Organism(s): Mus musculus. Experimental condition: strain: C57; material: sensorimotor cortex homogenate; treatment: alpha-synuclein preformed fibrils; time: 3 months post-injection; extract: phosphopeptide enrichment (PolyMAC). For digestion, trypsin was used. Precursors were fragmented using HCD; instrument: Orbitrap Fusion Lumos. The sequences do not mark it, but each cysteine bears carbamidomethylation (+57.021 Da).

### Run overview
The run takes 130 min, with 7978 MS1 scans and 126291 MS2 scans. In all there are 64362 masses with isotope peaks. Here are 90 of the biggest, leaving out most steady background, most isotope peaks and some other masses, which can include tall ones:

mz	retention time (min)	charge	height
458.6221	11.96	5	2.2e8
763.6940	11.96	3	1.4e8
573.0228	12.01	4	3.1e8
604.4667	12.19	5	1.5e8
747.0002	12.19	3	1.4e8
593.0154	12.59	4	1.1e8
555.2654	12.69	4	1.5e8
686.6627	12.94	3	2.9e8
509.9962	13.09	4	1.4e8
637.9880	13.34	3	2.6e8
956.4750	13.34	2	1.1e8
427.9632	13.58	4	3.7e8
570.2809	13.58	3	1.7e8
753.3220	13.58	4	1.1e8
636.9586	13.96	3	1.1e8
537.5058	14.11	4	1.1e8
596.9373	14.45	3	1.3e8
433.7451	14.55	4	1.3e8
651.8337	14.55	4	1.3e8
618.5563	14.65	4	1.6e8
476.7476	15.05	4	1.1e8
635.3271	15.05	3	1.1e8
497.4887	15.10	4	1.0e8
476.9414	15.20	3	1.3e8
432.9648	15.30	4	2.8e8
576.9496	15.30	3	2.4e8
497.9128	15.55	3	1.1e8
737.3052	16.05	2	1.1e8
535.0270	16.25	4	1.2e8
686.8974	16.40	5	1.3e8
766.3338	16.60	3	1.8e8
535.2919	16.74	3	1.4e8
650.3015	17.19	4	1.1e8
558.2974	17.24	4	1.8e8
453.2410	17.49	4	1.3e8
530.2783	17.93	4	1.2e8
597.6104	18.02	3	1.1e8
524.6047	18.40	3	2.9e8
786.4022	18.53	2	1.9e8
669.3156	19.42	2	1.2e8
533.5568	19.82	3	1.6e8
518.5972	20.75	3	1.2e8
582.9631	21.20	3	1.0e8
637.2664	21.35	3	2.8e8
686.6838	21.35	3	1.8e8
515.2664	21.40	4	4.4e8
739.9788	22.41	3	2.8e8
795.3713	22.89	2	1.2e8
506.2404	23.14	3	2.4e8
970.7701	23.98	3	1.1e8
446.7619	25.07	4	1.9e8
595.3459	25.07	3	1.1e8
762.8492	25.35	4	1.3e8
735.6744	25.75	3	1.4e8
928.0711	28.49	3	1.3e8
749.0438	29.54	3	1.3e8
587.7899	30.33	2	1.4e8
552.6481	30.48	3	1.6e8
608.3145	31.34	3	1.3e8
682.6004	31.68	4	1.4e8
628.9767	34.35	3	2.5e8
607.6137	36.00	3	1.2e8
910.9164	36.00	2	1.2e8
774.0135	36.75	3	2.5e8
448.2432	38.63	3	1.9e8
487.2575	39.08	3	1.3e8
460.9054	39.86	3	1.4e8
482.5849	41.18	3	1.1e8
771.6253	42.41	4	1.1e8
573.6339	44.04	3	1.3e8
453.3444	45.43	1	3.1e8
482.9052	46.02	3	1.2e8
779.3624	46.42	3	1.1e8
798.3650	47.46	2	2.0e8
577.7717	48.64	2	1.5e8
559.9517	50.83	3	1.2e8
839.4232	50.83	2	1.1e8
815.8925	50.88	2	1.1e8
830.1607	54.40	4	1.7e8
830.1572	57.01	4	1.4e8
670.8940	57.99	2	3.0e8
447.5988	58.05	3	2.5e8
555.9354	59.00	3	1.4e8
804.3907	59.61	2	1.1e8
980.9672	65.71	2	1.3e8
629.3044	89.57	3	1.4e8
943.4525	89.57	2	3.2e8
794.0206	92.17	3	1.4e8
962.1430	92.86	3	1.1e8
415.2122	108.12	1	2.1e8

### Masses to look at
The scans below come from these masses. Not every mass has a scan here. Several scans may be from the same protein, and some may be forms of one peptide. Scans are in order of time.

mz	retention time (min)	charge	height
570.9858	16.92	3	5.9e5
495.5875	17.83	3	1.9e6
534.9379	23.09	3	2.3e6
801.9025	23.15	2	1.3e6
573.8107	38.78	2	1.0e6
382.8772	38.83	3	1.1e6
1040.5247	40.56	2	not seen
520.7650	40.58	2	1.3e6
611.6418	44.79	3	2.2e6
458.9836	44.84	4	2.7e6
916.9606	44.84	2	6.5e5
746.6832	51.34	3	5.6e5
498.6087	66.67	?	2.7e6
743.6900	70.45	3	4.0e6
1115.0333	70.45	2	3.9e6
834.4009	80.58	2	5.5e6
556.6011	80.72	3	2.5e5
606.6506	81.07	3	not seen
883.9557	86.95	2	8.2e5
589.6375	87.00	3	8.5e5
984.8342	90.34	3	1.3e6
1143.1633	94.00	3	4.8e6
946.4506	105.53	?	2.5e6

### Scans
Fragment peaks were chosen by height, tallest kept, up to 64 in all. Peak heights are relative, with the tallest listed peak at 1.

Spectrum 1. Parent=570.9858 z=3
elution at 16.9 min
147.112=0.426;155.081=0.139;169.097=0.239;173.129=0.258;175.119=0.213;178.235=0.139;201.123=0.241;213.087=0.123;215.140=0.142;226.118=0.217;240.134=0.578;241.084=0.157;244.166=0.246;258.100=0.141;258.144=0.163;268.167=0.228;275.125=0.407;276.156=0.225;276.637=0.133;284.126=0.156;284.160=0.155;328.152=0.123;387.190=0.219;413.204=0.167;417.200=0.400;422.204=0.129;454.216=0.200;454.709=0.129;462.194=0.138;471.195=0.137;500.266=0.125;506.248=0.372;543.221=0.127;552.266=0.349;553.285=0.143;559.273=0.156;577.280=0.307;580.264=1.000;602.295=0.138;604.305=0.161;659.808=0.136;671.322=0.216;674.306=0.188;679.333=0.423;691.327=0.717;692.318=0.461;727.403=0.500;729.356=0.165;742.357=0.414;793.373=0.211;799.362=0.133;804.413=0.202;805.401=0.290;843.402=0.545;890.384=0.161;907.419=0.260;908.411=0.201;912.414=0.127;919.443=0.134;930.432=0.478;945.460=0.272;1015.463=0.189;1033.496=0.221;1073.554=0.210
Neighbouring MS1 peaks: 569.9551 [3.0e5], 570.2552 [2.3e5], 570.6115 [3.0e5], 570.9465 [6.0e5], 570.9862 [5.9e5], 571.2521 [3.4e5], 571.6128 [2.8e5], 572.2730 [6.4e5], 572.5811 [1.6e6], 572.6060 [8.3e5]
Peaks accounted for: 147.112 (y1 +K); 945.460 (y8); 1073.554 (y9 +K); 727.403 (y13(2+)); 258.144 (b2 +EK); 500.266 (y4-NH3); 240.134 (b2-H2O); 169.097 (b3-H2O(2+))
Candidates:
1. EKPAVLKDQQGQELK (fairly high)
Probable co-eluting peptide: HHAAYVNNLNATEEK (3+, m/z 570.94): 275.125 (b2); 276.156 (y2); 417.200 (b4); 506.248 (y4); 577.280 (y5); 580.264 (b5); 679.333 (b6); 691.327 (y6); 793.373 (b7); 804.413 (y7); 907.419 (b8)

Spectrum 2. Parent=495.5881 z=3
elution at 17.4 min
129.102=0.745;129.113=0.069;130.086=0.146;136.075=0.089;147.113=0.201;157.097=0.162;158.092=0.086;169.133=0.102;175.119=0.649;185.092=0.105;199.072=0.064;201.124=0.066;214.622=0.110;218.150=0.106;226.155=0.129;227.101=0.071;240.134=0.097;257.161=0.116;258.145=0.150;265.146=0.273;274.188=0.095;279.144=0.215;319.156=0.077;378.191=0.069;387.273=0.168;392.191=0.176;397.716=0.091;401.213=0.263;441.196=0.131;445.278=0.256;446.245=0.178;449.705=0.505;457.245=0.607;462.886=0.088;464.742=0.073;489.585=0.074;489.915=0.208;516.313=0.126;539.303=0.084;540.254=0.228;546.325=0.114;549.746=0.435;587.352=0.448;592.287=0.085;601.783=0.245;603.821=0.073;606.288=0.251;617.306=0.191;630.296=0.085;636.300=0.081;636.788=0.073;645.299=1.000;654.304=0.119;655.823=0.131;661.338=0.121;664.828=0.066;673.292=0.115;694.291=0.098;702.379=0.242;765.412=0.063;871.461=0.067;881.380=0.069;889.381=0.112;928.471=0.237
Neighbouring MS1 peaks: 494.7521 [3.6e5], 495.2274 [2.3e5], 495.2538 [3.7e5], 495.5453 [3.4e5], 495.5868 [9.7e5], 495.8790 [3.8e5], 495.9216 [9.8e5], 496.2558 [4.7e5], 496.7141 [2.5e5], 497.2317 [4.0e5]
Peaks accounted for: 175.119 (y1 +R); 274.188 (y2 +V); 387.273 (y3 +L); 516.313 (y4 +E); 587.352 (y5 +A); 702.379 (y6 +D); 928.471 (y8 +PE); 464.742 (y8(2+)); 457.245 (y11(3+) +RRE); 214.622 (b3(2+) +DRR); 279.144 (b4(2+) +E); 392.191 (b6(2+) +PE); 449.705 (b7(2+) +D); 549.746 (b9(2+) +AE); 606.288 (b10(2+) +L); 655.823 (b11(2+) +V); 158.092 (y1-NH3); 257.161 (y2-NH3); 540.254 (b4-NH3); 319.156 (b5-NH3(2+)); 881.380 (b7-NH3); 441.196 (b7-NH3(2+)); 489.585 (p-H2O(3+)); 489.915 (p-NH3(3+)); 227.101 (EP internal); 539.303 (RREP internal); 129.113 (Imm-R)
Candidates:
1. DRREPEDAELVR (high)

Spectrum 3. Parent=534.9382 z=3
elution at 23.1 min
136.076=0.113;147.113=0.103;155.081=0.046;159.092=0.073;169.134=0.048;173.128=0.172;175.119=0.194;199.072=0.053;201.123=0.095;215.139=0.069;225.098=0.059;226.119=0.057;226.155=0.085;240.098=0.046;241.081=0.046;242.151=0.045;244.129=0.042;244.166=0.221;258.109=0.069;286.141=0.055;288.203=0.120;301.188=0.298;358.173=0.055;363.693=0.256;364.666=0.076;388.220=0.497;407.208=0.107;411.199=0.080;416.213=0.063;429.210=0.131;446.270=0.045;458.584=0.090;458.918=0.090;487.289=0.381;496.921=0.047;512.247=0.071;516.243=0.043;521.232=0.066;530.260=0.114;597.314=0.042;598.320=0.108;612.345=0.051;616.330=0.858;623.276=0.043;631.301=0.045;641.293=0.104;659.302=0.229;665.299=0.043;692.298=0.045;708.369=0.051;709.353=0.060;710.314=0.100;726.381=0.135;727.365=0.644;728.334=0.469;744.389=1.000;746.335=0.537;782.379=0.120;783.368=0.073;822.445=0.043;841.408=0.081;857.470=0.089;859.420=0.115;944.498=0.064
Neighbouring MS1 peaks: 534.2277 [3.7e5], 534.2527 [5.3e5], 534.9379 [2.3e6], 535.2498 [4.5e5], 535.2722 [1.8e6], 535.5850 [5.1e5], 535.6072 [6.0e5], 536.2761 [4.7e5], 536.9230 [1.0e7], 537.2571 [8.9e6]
Peaks accounted for: 147.113 (y1 +K); 244.166 (y2 +P); 301.188 (y3 +G); 388.220 (y4 +S); 487.289 (y5 +V); 616.330 (y6 +E); 744.389 (y7 +Q); 857.470 (y8 +L); 944.498 (y9 +S); 458.584 (y13(3+)); 496.921 (y14(3+) +D); 358.173 (b4); 429.210 (b5 +A); 530.260 (b6 +T); 659.302 (b7 +E); 746.335 (b8 +S); 859.420 (b9 +L); 226.155 (y2-H2O); 598.320 (y6-H2O); 726.381 (y7-H2O); 727.365 (y7-NH3); 363.693 (y7-H2O(2+)); 411.199 (b5-H2O); 512.247 (b6-H2O); 641.293 (b7-H2O); 364.666 (b8-H2O(2+)); 841.408 (b9-H2O); 631.301 (a7); 155.081 (GP internal); 173.128 (SL-CO internal); 201.123 (SL internal); 240.098 (QE-H2O internal); 242.151 (LQ internal); 244.129 (DK internal); 258.109 (QE internal); 416.213 (DKAT internal); 458.918 (y13(3+) isotope)
Candidates:
1. GGDKATESLQEVSGPK (high)

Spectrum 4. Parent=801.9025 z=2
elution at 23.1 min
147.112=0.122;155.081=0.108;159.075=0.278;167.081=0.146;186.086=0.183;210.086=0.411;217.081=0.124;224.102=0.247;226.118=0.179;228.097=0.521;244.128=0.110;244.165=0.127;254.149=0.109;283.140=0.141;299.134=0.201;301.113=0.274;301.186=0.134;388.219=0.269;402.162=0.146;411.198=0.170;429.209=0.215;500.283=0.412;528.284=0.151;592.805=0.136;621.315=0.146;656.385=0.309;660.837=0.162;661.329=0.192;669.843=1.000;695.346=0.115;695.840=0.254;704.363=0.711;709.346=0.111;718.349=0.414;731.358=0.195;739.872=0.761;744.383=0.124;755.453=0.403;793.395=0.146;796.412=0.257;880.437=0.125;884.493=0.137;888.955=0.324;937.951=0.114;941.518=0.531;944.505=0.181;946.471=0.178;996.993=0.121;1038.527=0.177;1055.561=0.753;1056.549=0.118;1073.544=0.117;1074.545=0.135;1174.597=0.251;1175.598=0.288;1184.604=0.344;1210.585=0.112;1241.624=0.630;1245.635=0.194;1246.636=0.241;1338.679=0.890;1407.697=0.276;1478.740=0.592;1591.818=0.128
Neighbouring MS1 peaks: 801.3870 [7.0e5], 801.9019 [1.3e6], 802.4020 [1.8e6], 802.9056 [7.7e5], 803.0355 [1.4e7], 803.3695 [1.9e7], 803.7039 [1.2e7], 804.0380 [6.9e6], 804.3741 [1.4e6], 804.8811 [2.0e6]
The same neutral mass as scan 3, in a different charge state and at about the same time. The peaks in common include that scan's b5, y1, y2, y3, y4, y7 and y9.
Peaks accounted for: 147.112 (y1 +K); 244.165 (y2 +P); 301.186 (y3 +G); 388.219 (y4 +S); 744.383 (y7 +QEV); 944.505 (y9 +SL); 1073.544 (y10 +E); 1174.597 (y11 +T); 1245.635 (y12 +A); 429.209 (b5); 411.198 (b5-H2O); 793.395 (p-NH3(2+)); 1074.545 (y10 isotope); 1175.598 (y11 isotope); 1246.636 (y12 isotope)
Candidates:
1. GGDKATESLQEVSGPK (fairly high)

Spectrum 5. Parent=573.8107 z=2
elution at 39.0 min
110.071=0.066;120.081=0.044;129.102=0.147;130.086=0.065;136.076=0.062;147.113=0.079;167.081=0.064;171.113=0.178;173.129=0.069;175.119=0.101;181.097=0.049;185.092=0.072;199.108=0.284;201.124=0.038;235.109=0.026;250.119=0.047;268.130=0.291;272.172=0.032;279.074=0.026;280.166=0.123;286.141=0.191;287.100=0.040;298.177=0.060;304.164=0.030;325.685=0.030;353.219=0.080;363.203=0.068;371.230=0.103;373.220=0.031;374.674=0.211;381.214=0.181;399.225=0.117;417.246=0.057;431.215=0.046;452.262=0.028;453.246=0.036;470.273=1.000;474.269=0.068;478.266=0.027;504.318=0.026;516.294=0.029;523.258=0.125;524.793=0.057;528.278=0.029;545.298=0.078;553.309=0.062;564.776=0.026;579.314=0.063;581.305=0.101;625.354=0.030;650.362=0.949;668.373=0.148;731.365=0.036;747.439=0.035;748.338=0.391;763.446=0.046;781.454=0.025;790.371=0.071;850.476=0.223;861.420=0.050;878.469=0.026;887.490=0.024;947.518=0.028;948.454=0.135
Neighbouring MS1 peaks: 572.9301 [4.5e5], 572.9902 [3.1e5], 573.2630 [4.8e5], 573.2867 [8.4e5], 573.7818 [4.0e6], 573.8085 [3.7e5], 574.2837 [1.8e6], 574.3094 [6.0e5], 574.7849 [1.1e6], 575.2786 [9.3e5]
Peaks accounted for: 147.113 (y1 +K); 504.318 (y4 +FPI); 747.439 (y6 +KD); 516.294 (y9(2+) +GNL); 287.100 (b3 +DGN); 528.278 (b5 +LK); 790.371 (b7 +DF); 129.102 (y1-H2O); 130.086 (y1-NH3); 120.081 (Imm-F)
Candidates:
1. DGNLKDFPIK (fairly high)

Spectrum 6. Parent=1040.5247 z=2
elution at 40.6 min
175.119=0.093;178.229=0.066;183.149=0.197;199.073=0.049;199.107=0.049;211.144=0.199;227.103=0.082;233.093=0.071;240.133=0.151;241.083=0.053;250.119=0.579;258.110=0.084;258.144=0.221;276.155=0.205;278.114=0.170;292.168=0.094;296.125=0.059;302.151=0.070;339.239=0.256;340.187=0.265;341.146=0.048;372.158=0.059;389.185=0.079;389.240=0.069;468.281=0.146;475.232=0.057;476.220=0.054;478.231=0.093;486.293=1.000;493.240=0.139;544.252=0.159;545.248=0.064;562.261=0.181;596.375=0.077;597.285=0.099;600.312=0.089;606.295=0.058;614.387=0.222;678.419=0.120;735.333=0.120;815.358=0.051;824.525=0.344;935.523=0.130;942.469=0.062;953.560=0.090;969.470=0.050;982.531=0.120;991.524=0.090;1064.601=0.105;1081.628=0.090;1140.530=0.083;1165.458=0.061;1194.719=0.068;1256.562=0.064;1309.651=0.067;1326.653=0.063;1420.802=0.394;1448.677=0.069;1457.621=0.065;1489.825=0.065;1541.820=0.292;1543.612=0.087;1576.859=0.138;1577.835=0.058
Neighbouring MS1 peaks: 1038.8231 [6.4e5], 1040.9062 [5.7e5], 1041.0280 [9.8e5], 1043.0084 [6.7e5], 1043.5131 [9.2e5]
Peaks accounted for: 276.155 (y2 +EK); 389.240 (y3 +L); 486.293 (y4 +P); 614.387 (y5 +K); 824.525 (y7 +PI); 953.560 (y8 +E); 1081.628 (y9 +Q); 1194.719 (y10 +I); 1420.802 (y12 +PE); 278.114 (b2 +NY); 493.240 (b4 +KS); 258.144 (y2-H2O); 468.281 (y4-H2O); 596.375 (y5-H2O); 1064.601 (y9-NH3); 1489.825 (y13-H3PO4); 1576.859 (y14-H3PO4); 389.185 (b3-NH3); 475.232 (b4-H2O); 476.220 (b4-NH3); 562.261 (b5-H3PO4); 250.119 (a2); 991.524 (p-H3PO4(2+)); 183.149 (PI-CO internal); 199.107 (PE-CO internal); 211.144 (PI internal); 227.103 (PE internal); 258.110 (QE internal); 292.168 (YK internal); 339.239 (PIK internal); 340.187 (PEI internal); 597.285 (PEIQE internal); 678.419 (PIKPLE internal)
Candidates:
1. NYKSS(ph)PEIQEPIKPLEK (high)

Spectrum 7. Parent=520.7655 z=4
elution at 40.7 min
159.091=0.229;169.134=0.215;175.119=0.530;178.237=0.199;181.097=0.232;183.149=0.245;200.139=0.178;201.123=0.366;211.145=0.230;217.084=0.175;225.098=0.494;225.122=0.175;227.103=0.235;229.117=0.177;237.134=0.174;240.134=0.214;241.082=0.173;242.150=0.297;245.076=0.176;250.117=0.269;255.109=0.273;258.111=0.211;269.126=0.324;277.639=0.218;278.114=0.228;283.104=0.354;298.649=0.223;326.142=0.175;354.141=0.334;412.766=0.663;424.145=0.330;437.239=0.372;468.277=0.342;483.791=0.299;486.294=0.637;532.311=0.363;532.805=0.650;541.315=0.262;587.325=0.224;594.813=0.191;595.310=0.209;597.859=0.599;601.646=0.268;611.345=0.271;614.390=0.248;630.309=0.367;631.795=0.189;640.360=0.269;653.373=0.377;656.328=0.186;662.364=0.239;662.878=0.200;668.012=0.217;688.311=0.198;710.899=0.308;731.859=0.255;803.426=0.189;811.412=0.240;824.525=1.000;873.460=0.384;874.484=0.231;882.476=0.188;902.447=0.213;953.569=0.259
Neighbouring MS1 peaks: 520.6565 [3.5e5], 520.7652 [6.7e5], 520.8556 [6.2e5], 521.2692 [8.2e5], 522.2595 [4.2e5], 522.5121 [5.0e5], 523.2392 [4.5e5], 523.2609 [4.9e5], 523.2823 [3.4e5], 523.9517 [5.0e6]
Same neutral mass as scan 6, in a different charge state and at about the same time. Recurring here: that scan's b2, y4, y5, y7 and y8.
Peaks accounted for: 486.294 (y4); 614.390 (y5 +K); 824.525 (y7 +PI); 412.766 (y7(2+)); 953.569 (y8 +E); 541.315 (y9(2+) +Q); 597.859 (y10(2+) +I); 710.899 (y12(2+) +PE); 601.646 (y15(3+) +KSS(ph)); 278.114 (b2 +NY); 468.277 (y4-H2O); 532.311 (y9-H2O(2+)); 532.805 (y9-NH3(2+)); 653.373 (y11-H2O(2+)); 250.117 (a2)
Candidates:
1. NYKSS(ph)PEIQEPIKPLEK (fairly high)
2. NYKS(ph)SPEIQEPIKPLEK (very low)

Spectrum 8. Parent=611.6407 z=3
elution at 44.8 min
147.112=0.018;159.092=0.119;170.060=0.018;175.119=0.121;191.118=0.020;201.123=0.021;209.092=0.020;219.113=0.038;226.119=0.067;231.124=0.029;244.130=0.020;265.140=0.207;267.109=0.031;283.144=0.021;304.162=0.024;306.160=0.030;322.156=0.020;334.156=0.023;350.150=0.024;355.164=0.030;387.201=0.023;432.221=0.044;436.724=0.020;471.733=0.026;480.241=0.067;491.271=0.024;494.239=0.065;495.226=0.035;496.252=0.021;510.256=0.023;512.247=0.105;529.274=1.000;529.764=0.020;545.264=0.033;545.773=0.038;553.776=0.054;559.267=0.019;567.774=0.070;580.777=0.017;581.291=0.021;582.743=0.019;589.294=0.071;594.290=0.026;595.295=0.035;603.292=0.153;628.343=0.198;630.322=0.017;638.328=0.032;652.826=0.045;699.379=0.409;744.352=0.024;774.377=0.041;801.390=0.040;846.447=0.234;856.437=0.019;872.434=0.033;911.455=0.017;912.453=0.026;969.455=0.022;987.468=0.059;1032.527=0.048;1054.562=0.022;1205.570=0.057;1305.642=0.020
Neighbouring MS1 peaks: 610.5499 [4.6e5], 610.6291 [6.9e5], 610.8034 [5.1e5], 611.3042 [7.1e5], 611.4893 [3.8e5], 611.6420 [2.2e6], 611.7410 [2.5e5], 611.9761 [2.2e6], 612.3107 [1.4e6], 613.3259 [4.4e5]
Peaks accounted for: 175.119 (y1 +R); 304.162 (y2 +E); 432.221 (y3 +Q); 529.274 (y4 +P); 265.140 (y4(2+)); 628.343 (y5 +V); 699.379 (y6 +A); 846.447 (y7 +F); 1032.527 (y8 +W); 244.130 (b2 +DK); 638.328 (b5 +KHE); 801.390 (b6 +Y); 987.468 (b7 +W); 494.239 (b7(2+)); 567.774 (b8(2+) +F); 1205.570 (b9 +A); 603.292 (b9(2+)); 652.826 (b10(2+) +V); 512.247 (y4-NH3); 306.160 (y5-NH3(2+)); 589.294 (y9-H2O(2+)); 226.119 (b2-H2O); 491.271 (b4-H2O); 969.455 (b7-H2O); 594.290 (b9-H2O(2+)); 191.118 (FA-CO internal); 219.113 (FA internal); 267.109 (HE internal); 322.156 (YW-CO internal); 334.156 (WF internal); 350.150 (YW internal); 355.164 (PQE internal); 159.092 (Imm-W)
Candidates:
1. DKKHEYWFAVPQER (high)

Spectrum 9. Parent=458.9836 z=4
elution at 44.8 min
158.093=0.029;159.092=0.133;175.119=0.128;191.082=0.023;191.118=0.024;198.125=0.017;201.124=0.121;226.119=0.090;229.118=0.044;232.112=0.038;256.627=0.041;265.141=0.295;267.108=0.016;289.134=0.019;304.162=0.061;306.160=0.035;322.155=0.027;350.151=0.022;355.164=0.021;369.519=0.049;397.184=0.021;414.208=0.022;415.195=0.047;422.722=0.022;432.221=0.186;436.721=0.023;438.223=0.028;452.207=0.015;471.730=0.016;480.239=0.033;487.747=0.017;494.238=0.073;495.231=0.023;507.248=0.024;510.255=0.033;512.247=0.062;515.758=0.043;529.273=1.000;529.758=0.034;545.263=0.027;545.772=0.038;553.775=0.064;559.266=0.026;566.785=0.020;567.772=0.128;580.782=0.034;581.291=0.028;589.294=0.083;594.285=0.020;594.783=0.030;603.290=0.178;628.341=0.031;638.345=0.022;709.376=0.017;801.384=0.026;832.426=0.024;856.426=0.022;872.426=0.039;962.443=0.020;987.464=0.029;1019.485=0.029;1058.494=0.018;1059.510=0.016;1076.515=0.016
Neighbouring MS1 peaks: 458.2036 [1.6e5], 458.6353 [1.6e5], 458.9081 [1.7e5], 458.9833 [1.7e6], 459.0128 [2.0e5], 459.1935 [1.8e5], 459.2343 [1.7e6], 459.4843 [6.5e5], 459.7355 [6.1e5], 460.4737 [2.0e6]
The same neutral mass as scan 8, in a different charge state and at about the same time. Shared peaks include scan 8's b8(2+), b9(2+), y1, y2, y3, y4, y4(2+) and y5.
Peaks accounted for: 175.119 (y1 +R); 304.162 (y2 +E); 432.221 (y3 +Q); 529.273 (y4 +P); 265.141 (y4(2+)); 628.341 (y5 +V); 801.384 (b6); 987.464 (b7 +W); 494.238 (b7(2+)); 567.772 (b8(2+) +F); 603.290 (b9(2+) +A); 158.093 (y1-NH3); 414.208 (y3-H2O); 415.195 (y3-NH3); 512.247 (y4-NH3); 256.627 (y4-NH3(2+)); 306.160 (y5-NH3(2+)); 589.294 (y9-H2O(2+)); 226.119 (b2-H2O); 594.285 (b9-H2O(2+)); 594.783 (b9-NH3(2+)); 267.108 (HE internal); 322.155 (YW-CO internal); 350.151 (YW internal); 355.164 (PQE internal); 159.092 (Imm-W)
Candidates:
1. DKKHEYWFAVPQER (high)

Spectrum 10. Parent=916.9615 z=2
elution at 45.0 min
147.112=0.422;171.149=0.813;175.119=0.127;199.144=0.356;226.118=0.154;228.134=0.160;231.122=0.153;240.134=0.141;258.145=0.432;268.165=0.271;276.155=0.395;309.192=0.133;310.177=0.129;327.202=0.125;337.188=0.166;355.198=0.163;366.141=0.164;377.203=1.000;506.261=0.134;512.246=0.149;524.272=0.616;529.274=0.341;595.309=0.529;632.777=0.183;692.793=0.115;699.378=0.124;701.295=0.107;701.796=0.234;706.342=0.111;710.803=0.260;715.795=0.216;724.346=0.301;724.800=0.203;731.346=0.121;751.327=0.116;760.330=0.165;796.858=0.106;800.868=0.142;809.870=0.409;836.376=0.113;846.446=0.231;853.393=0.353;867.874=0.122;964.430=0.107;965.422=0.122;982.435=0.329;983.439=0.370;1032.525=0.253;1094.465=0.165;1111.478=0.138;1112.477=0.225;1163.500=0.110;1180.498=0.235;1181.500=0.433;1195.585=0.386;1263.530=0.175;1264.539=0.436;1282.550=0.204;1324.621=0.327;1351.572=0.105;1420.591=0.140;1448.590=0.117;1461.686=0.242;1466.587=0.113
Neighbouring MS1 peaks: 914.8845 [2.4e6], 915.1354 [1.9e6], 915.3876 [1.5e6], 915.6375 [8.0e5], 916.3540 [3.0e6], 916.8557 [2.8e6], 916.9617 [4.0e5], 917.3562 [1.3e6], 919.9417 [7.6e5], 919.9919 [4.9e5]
Same neutral mass as scan 8, at another charge and at about the same time. Recurring here: that scan's y1, y4, y6, y7 and y8.
Peaks accounted for: 175.119 (y1 +R); 529.274 (y4 +PQE); 699.378 (y6 +AV); 846.446 (y7 +F); 1032.525 (y8 +W); 1195.585 (y9 +Y); 1324.621 (y10 +E); 1461.686 (y11 +H); 731.346 (y11(2+)); 512.246 (y4-NH3); 226.118 (b2-H2O); 355.198 (b3-NH3)
Candidates:
1. DKKHEYWFAVPQER (high)

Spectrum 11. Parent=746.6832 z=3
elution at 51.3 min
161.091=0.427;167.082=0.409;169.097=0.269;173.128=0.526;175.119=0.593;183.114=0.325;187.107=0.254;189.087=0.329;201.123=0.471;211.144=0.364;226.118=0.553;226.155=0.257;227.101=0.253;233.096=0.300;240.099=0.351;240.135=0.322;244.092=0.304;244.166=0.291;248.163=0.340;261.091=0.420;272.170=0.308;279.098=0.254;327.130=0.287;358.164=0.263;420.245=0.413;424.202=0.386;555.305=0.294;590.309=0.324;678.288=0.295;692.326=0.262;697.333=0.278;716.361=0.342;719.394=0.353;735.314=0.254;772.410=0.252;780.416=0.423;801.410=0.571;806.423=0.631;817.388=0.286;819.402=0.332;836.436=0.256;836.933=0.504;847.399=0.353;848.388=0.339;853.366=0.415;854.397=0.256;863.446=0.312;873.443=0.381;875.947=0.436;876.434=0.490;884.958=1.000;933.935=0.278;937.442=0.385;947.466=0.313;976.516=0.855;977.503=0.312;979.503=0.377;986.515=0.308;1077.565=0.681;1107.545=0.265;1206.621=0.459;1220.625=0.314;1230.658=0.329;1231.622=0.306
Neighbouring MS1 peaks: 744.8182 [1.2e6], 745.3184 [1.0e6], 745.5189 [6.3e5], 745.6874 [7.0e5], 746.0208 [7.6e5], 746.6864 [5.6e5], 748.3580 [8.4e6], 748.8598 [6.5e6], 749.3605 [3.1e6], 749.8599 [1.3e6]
Peaks accounted for: 248.163 (y2 +TK); 420.245 (y4 +TA); 719.394 (y7 +GLE); 806.423 (y8 +S); 976.516 (y10 +GL); 1077.565 (y11 +T); 1206.621 (y12 +E); 772.410 (y15(2+) +LSH); 836.436 (y17(2+) +GA); 884.958 (y18(2+) +P); 189.087 (b2 +TS); 875.947 (y18-H2O(2+)); 876.434 (y18-NH3(2+)); 161.091 (a2); 226.118 (PGA internal); 836.933 (y17(2+) isotope)
Candidates:
1. TSS(ph)NPGALSHETGLSGLETATK (medium)
2. TS(ph)SNPGALSHETGLSGLETATK (very low)

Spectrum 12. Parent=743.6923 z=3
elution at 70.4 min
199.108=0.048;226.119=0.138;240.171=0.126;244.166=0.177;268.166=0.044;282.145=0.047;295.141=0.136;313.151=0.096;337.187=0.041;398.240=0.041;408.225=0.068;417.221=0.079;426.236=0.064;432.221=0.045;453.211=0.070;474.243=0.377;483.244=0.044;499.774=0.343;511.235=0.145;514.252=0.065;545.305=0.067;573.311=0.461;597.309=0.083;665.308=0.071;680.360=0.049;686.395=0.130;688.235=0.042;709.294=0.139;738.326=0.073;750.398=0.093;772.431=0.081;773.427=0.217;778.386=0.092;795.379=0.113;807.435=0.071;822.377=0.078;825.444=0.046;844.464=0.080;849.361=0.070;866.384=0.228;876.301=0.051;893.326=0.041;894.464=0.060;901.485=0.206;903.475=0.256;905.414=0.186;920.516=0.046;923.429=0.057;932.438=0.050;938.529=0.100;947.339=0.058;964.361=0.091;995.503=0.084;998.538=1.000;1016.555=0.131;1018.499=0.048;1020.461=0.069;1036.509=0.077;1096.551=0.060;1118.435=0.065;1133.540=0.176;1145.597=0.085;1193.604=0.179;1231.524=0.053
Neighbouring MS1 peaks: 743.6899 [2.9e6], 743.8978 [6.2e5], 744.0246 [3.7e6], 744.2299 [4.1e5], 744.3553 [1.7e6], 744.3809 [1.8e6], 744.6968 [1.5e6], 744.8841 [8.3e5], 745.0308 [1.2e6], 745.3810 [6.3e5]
Peaks accounted for: 417.221 (y5); 474.243 (y6 +G); 573.311 (y7 +V); 686.395 (y8 +I); 773.427 (y9 +S); 844.464 (y10 +A); 901.485 (y11 +G); 998.538 (y12 +P); 499.774 (y12(2+)); 893.326 (b9); 964.361 (b10 +A); 1118.435 (b12 +PG); 1231.524 (b13 +I); 453.211 (b5-H3PO4); 688.235 (b7-NH3); 738.326 (b8-H3PO4); 876.301 (b9-NH3); 866.384 (b10-H3PO4); 947.339 (b10-NH3); 1020.461 (b12-H3PO4); 1133.540 (b13-H3PO4); 226.119 (GAP internal); 268.166 (PGI internal); 313.151 (PGAS internal); 426.236 (PGASI internal); 511.235 (PPGMGA internal)
Candidates:
1. QSGT(ph)PPGMGAPGIPGASIVGGAGGR (fairly high)
2. QS(ph)GTPPGMGAPGIPGASIVGGAGGR (very low)
Probable co-eluting peptide: VDQEIMNIIQER (2+, m/z 744.38): 432.221 (y3); 545.305 (y4); 772.431 (y6); 903.475 (y7); 1016.555 (y8); 1145.597 (y9)

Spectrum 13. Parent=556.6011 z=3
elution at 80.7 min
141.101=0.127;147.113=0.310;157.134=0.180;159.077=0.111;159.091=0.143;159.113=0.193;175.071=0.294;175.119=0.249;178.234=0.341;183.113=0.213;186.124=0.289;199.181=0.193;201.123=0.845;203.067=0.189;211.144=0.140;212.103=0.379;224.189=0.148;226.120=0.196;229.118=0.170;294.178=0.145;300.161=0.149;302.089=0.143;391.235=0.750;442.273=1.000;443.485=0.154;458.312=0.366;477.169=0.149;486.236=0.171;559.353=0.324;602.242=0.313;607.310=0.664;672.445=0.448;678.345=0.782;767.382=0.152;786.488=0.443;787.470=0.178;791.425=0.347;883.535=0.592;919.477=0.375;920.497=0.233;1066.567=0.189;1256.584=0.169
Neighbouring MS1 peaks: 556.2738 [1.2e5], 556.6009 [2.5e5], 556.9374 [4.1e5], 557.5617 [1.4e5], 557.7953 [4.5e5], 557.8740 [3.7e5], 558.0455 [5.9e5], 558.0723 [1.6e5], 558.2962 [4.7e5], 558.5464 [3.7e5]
Peaks accounted for: 147.113 (y1 +K); 294.178 (y2 +F); 391.235 (y3 +P); 607.310 (y5 +SE); 678.345 (y6 +A); 791.425 (y7 +L); 919.477 (y9 +GA); 1066.567 (y10 +F); 203.067 (b2 +DS); 602.242 (b6); 175.071 (a2)
Candidates:
1. DSDGQVFGALASEPFK (high)

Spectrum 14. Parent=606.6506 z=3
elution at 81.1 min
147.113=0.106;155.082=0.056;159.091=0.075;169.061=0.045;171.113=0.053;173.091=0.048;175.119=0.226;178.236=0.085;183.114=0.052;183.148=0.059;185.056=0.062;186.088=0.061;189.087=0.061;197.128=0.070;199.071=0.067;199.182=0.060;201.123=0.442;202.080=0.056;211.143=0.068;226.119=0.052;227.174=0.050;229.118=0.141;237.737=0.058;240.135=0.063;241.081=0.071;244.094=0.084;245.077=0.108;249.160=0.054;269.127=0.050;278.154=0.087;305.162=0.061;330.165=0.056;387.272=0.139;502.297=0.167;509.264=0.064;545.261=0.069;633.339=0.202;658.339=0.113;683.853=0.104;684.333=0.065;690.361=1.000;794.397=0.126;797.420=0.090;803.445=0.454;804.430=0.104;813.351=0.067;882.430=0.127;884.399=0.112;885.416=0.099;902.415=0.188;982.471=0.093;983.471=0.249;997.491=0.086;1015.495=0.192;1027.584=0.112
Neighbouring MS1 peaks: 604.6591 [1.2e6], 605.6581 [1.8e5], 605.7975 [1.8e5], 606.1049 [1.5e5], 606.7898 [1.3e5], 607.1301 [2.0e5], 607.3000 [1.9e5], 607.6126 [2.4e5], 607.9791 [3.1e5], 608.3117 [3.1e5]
Peaks accounted for: 175.119 (y1 +R); 387.272 (y3 +LV); 502.297 (y4 +D); 633.339 (y5 +M); 690.361 (y6 +G); 803.445 (y7 +L); 245.077 (b2 +ED); 902.415 (b8); 1015.495 (b9 +L); 884.399 (b8-H2O); 997.491 (b9-H2O); 330.165 (a3); 171.113 (LG internal); 183.114 (IS-H2O internal); 199.182 (LL-CO internal); 201.123 (IS internal); 227.174 (LL internal); 229.118 (DI internal)
Candidates:
1. EDISKEEALLGMDLVR (high)

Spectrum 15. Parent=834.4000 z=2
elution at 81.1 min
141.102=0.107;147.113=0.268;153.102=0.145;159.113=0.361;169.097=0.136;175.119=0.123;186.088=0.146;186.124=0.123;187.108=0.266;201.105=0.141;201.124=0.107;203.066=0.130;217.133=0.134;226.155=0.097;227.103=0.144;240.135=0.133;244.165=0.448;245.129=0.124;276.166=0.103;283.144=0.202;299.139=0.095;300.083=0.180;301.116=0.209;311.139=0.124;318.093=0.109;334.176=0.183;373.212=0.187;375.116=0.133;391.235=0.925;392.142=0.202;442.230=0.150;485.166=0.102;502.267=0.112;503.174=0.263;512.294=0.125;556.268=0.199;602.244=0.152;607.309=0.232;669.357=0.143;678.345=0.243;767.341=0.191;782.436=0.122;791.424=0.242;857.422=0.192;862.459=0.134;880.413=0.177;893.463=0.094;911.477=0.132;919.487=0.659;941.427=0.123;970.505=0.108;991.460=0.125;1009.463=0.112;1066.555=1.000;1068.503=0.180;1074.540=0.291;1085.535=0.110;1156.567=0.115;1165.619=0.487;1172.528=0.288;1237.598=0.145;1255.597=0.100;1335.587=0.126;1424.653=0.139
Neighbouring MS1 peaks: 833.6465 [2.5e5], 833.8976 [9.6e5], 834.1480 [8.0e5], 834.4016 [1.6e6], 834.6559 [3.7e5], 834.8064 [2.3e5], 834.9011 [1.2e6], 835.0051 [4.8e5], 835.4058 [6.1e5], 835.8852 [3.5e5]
Same neutral mass as scan 13, at another charge and at about the same time. Shared peaks include scan 13's b6, y1, y3, y5, y6, y7, y9 and y10.
Peaks accounted for: 147.113 (y1 +K); 391.235 (y3 +PF); 607.309 (y5 +SE); 678.345 (y6 +A); 791.424 (y7 +L); 862.459 (y8 +A); 919.487 (y9 +G); 1066.555 (y10 +F); 1165.619 (y11 +V); 203.066 (b2 +DS); 318.093 (b3 +D); 375.116 (b4 +G); 503.174 (b5 +Q); 602.244 (b6 +V); 502.267 (y4-H2O); 300.083 (b3-H2O); 485.166 (b5-H2O); 186.088 (GQ internal); 217.133 (PF-CO internal); 227.103 (EP internal); 245.129 (PF internal); 301.116 (DGQ internal)
Candidates:
1. DSDGQVFGALASEPFK (high)

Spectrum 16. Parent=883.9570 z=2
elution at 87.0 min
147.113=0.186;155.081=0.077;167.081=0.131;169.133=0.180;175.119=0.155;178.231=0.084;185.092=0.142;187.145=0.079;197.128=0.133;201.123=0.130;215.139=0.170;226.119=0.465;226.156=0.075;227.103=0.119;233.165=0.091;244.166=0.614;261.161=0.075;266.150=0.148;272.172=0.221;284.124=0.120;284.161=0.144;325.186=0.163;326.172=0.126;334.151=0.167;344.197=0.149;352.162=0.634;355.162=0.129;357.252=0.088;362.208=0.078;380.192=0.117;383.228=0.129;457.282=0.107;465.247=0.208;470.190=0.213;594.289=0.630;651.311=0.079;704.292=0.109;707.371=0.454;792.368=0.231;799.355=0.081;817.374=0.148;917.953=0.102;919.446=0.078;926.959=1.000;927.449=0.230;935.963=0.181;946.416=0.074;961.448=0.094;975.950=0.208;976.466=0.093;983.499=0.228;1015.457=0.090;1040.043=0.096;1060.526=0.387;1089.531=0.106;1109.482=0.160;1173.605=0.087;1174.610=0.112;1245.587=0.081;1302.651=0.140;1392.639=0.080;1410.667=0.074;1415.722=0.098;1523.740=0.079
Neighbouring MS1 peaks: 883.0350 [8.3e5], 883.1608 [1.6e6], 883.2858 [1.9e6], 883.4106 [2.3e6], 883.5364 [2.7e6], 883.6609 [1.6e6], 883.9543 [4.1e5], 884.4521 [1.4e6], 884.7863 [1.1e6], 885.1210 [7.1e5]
Peaks accounted for: 147.113 (y1 +K); 244.166 (y2 +P); 357.252 (y3 +I); 1060.526 (y10); 1173.605 (y11 +I); 1302.651 (y12 +E); 1415.722 (y13 +L); 352.162 (b3 +DVH); 465.247 (b4 +L); 594.289 (b5 +E); 707.371 (b6 +I); 919.446 (b8 +PD); 1410.667 (b13); 1523.740 (b14 +I); 226.156 (y2-H2O); 334.151 (b3-H2O); 1245.587 (b12-H2O); 1392.639 (b13-H2O); 284.124 (PDA internal); 326.172 (IPD internal); 355.162 (PDAA internal); 380.192 (HLE internal); 470.190 (PDAAD internal); 1174.610 (y11 isotope)
Candidates:
1. DVHLEIPDAADSFIPK (high)

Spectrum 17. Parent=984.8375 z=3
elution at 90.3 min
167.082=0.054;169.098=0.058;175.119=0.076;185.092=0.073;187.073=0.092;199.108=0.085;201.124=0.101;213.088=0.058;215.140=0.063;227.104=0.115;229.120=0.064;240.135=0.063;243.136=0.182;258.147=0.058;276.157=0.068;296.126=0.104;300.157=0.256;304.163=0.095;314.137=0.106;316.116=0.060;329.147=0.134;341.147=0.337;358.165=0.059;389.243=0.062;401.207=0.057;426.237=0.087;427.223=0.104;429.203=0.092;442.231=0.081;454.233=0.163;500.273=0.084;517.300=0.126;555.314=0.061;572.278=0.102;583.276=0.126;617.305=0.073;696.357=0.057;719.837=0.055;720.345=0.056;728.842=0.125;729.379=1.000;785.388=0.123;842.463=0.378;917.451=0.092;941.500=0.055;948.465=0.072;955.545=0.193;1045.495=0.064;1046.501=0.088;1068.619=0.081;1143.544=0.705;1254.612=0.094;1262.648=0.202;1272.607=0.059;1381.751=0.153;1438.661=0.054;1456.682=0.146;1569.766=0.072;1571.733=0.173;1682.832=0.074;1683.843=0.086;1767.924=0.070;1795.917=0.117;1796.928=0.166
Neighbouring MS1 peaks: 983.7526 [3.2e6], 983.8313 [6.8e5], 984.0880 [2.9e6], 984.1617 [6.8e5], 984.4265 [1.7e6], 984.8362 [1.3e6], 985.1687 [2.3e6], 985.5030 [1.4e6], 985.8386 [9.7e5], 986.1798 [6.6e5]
Peaks accounted for: 276.157 (y2 +EK); 389.243 (y3 +I); 517.300 (y4 +Q); 729.379 (y6 +PD); 842.463 (y7 +L); 955.545 (y8 +L); 1068.619 (y9 +L); 1381.751 (y12 +PSE); 1262.648 (y22(2+)); 187.073 (b2 +AD); 300.157 (b3 +L); 429.203 (b4 +E); 1045.495 (b9); 1456.682 (b13); 1571.733 (b14 +D); 258.147 (y2-H2O); 500.273 (y4-NH3); 720.345 (b13-NH3(2+)); 401.207 (a4); 167.082 (PS-H2O internal); 185.092 (PS internal); 199.108 (EP-CO internal); 201.124 (LS internal); 213.088 (DP internal); 215.140 (LE-CO internal); 227.104 (EP internal); 229.120 (DL internal); 243.136 (LE internal); 296.126 (PES-H2O internal); 314.137 (PES internal); 341.147 (PDQ internal); 454.233 (LPDQ internal); 583.276 (PDQIE internal); 617.305 (PESFR internal)
Candidates:
1. ADLEPESFRPNLSDPSELLLPDQIEK (high)

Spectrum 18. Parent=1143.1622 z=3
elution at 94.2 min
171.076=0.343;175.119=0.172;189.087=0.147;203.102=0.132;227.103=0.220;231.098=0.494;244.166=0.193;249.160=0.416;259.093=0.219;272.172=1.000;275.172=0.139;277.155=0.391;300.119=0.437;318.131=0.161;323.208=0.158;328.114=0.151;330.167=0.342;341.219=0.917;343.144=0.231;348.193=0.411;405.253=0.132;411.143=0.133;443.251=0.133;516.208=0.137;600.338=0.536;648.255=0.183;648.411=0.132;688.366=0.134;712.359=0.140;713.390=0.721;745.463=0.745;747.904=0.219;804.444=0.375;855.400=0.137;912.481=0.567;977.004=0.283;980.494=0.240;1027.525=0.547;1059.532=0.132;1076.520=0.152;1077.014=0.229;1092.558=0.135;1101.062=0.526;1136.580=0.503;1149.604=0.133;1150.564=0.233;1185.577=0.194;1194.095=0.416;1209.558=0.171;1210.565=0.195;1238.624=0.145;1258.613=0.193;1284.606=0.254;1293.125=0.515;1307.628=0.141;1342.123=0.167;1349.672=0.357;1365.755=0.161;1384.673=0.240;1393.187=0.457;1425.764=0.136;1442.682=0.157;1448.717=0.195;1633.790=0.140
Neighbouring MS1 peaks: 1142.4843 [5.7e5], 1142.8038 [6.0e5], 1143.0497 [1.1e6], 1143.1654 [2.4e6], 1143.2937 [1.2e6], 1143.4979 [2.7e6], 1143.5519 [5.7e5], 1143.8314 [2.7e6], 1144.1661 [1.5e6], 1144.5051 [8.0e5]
Peaks accounted for: 175.119 (y1 +R); 272.172 (y2 +P); 688.366 (y6); 1059.532 (y9 +EEL); 1425.764 (y12 +PIR); 713.390 (y12(2+)); 1076.520 (y18(2+)); 1185.577 (y20(2+) +AF); 189.087 (b2 +ST); 318.131 (b3 +E); 912.481 (y8-H2O); 747.904 (y13-H3PO4(2+)); 804.444 (y14-H3PO4(2+)); 977.004 (y17-H3PO4(2+)); 1027.525 (y18-H3PO4(2+)); 1101.062 (y19-H3PO4(2+)); 1136.580 (y20-H3PO4(2+)); 1194.095 (y21-H3PO4(2+)); 1258.613 (y22-H3PO4(2+)); 1342.123 (y23-H3PO4(2+)); 171.076 (b2-H2O); 300.119 (b3-H2O); 203.102 (TE-CO internal); 227.103 (EP internal); 231.098 (TE internal); 259.093 (EE internal); 330.167 (ESL internal); 443.251 (ELLS internal); 1077.014 (y18(2+) isotope)
Candidates:
1. STEESLS(ph)EDAFTESELS(ph)PIREELLSSEPR (low)
2. STEES(ph)LSEDAFTESELS(ph)PIREELLSSEPR (very low)

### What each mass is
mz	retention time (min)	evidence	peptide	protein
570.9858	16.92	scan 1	EKPAVLKDQQGQELK	Oxr1
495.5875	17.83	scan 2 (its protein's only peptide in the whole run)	DRREPEDAELVR	Akap7 (rests on one peptide)
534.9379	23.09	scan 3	GGDKATESLQEVSGPK	Oxr1
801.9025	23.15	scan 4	GGDKATESLQEVSGPK	Oxr1
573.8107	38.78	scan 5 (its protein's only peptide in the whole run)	DGNLKDFPIK	Padi2 (rests on one peptide)
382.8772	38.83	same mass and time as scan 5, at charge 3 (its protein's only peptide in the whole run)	DGNLKDFPIK	Padi2 (rests on one peptide)
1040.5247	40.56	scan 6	NYKSS(ph)PEIQEPIKPLEK	Relch
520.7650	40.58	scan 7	NYKSS(ph)PEIQEPIKPLEK (site uncertain)	Relch
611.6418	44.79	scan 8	DKKHEYWFAVPQER	Oxr1
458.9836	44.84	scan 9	DKKHEYWFAVPQER	Oxr1
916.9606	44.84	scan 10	DKKHEYWFAVPQER	Oxr1
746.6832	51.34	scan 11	TSS(ph)NPGALSHETGLSGLETATK (site uncertain)	Oxr1
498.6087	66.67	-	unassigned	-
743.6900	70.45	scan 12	QSGT(ph)PPGMGAPGIPGASIVGGAGGR (site uncertain)	Relch
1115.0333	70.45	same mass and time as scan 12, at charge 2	QSGT(ph)PPGMGAPGIPGASIVGGAGGR (site uncertain)	Relch
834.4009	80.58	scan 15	DSDGQVFGALASEPFK	Oxr1
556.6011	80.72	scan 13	DSDGQVFGALASEPFK	Oxr1
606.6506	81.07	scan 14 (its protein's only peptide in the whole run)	EDISKEEALLGMDLVR	Scrn3 (rests on one peptide)
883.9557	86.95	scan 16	DVHLEIPDAADSFIPK	Relch
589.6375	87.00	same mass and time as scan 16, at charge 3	DVHLEIPDAADSFIPK	Relch
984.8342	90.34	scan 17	ADLEPESFRPNLSDPSELLLPDQIEK	Oxr1
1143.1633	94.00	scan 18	STEESLS(ph)EDAFTESELS(ph)PIREELLSSEPR (site uncertain)	Oxr1
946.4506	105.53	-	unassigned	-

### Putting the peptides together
- Scans 1, 3, 4, 8, 9, 10, 11, 13, 15, 17 and 18: 7 peptides of Oxidation resistance protein 1 (Oxr1, Q4KMM3). These scans cover residues 330-358, 394-431, 471-485, 578-591, 689-714 and 761-776 of its 866 residues.
- Scans 6, 7, 12 and 16: 3 peptides of RAB11-binding protein RELCH (Relch, Q148V7). These scans cover residues 140-164, 240-256 and 435-450 of its 1216 residues.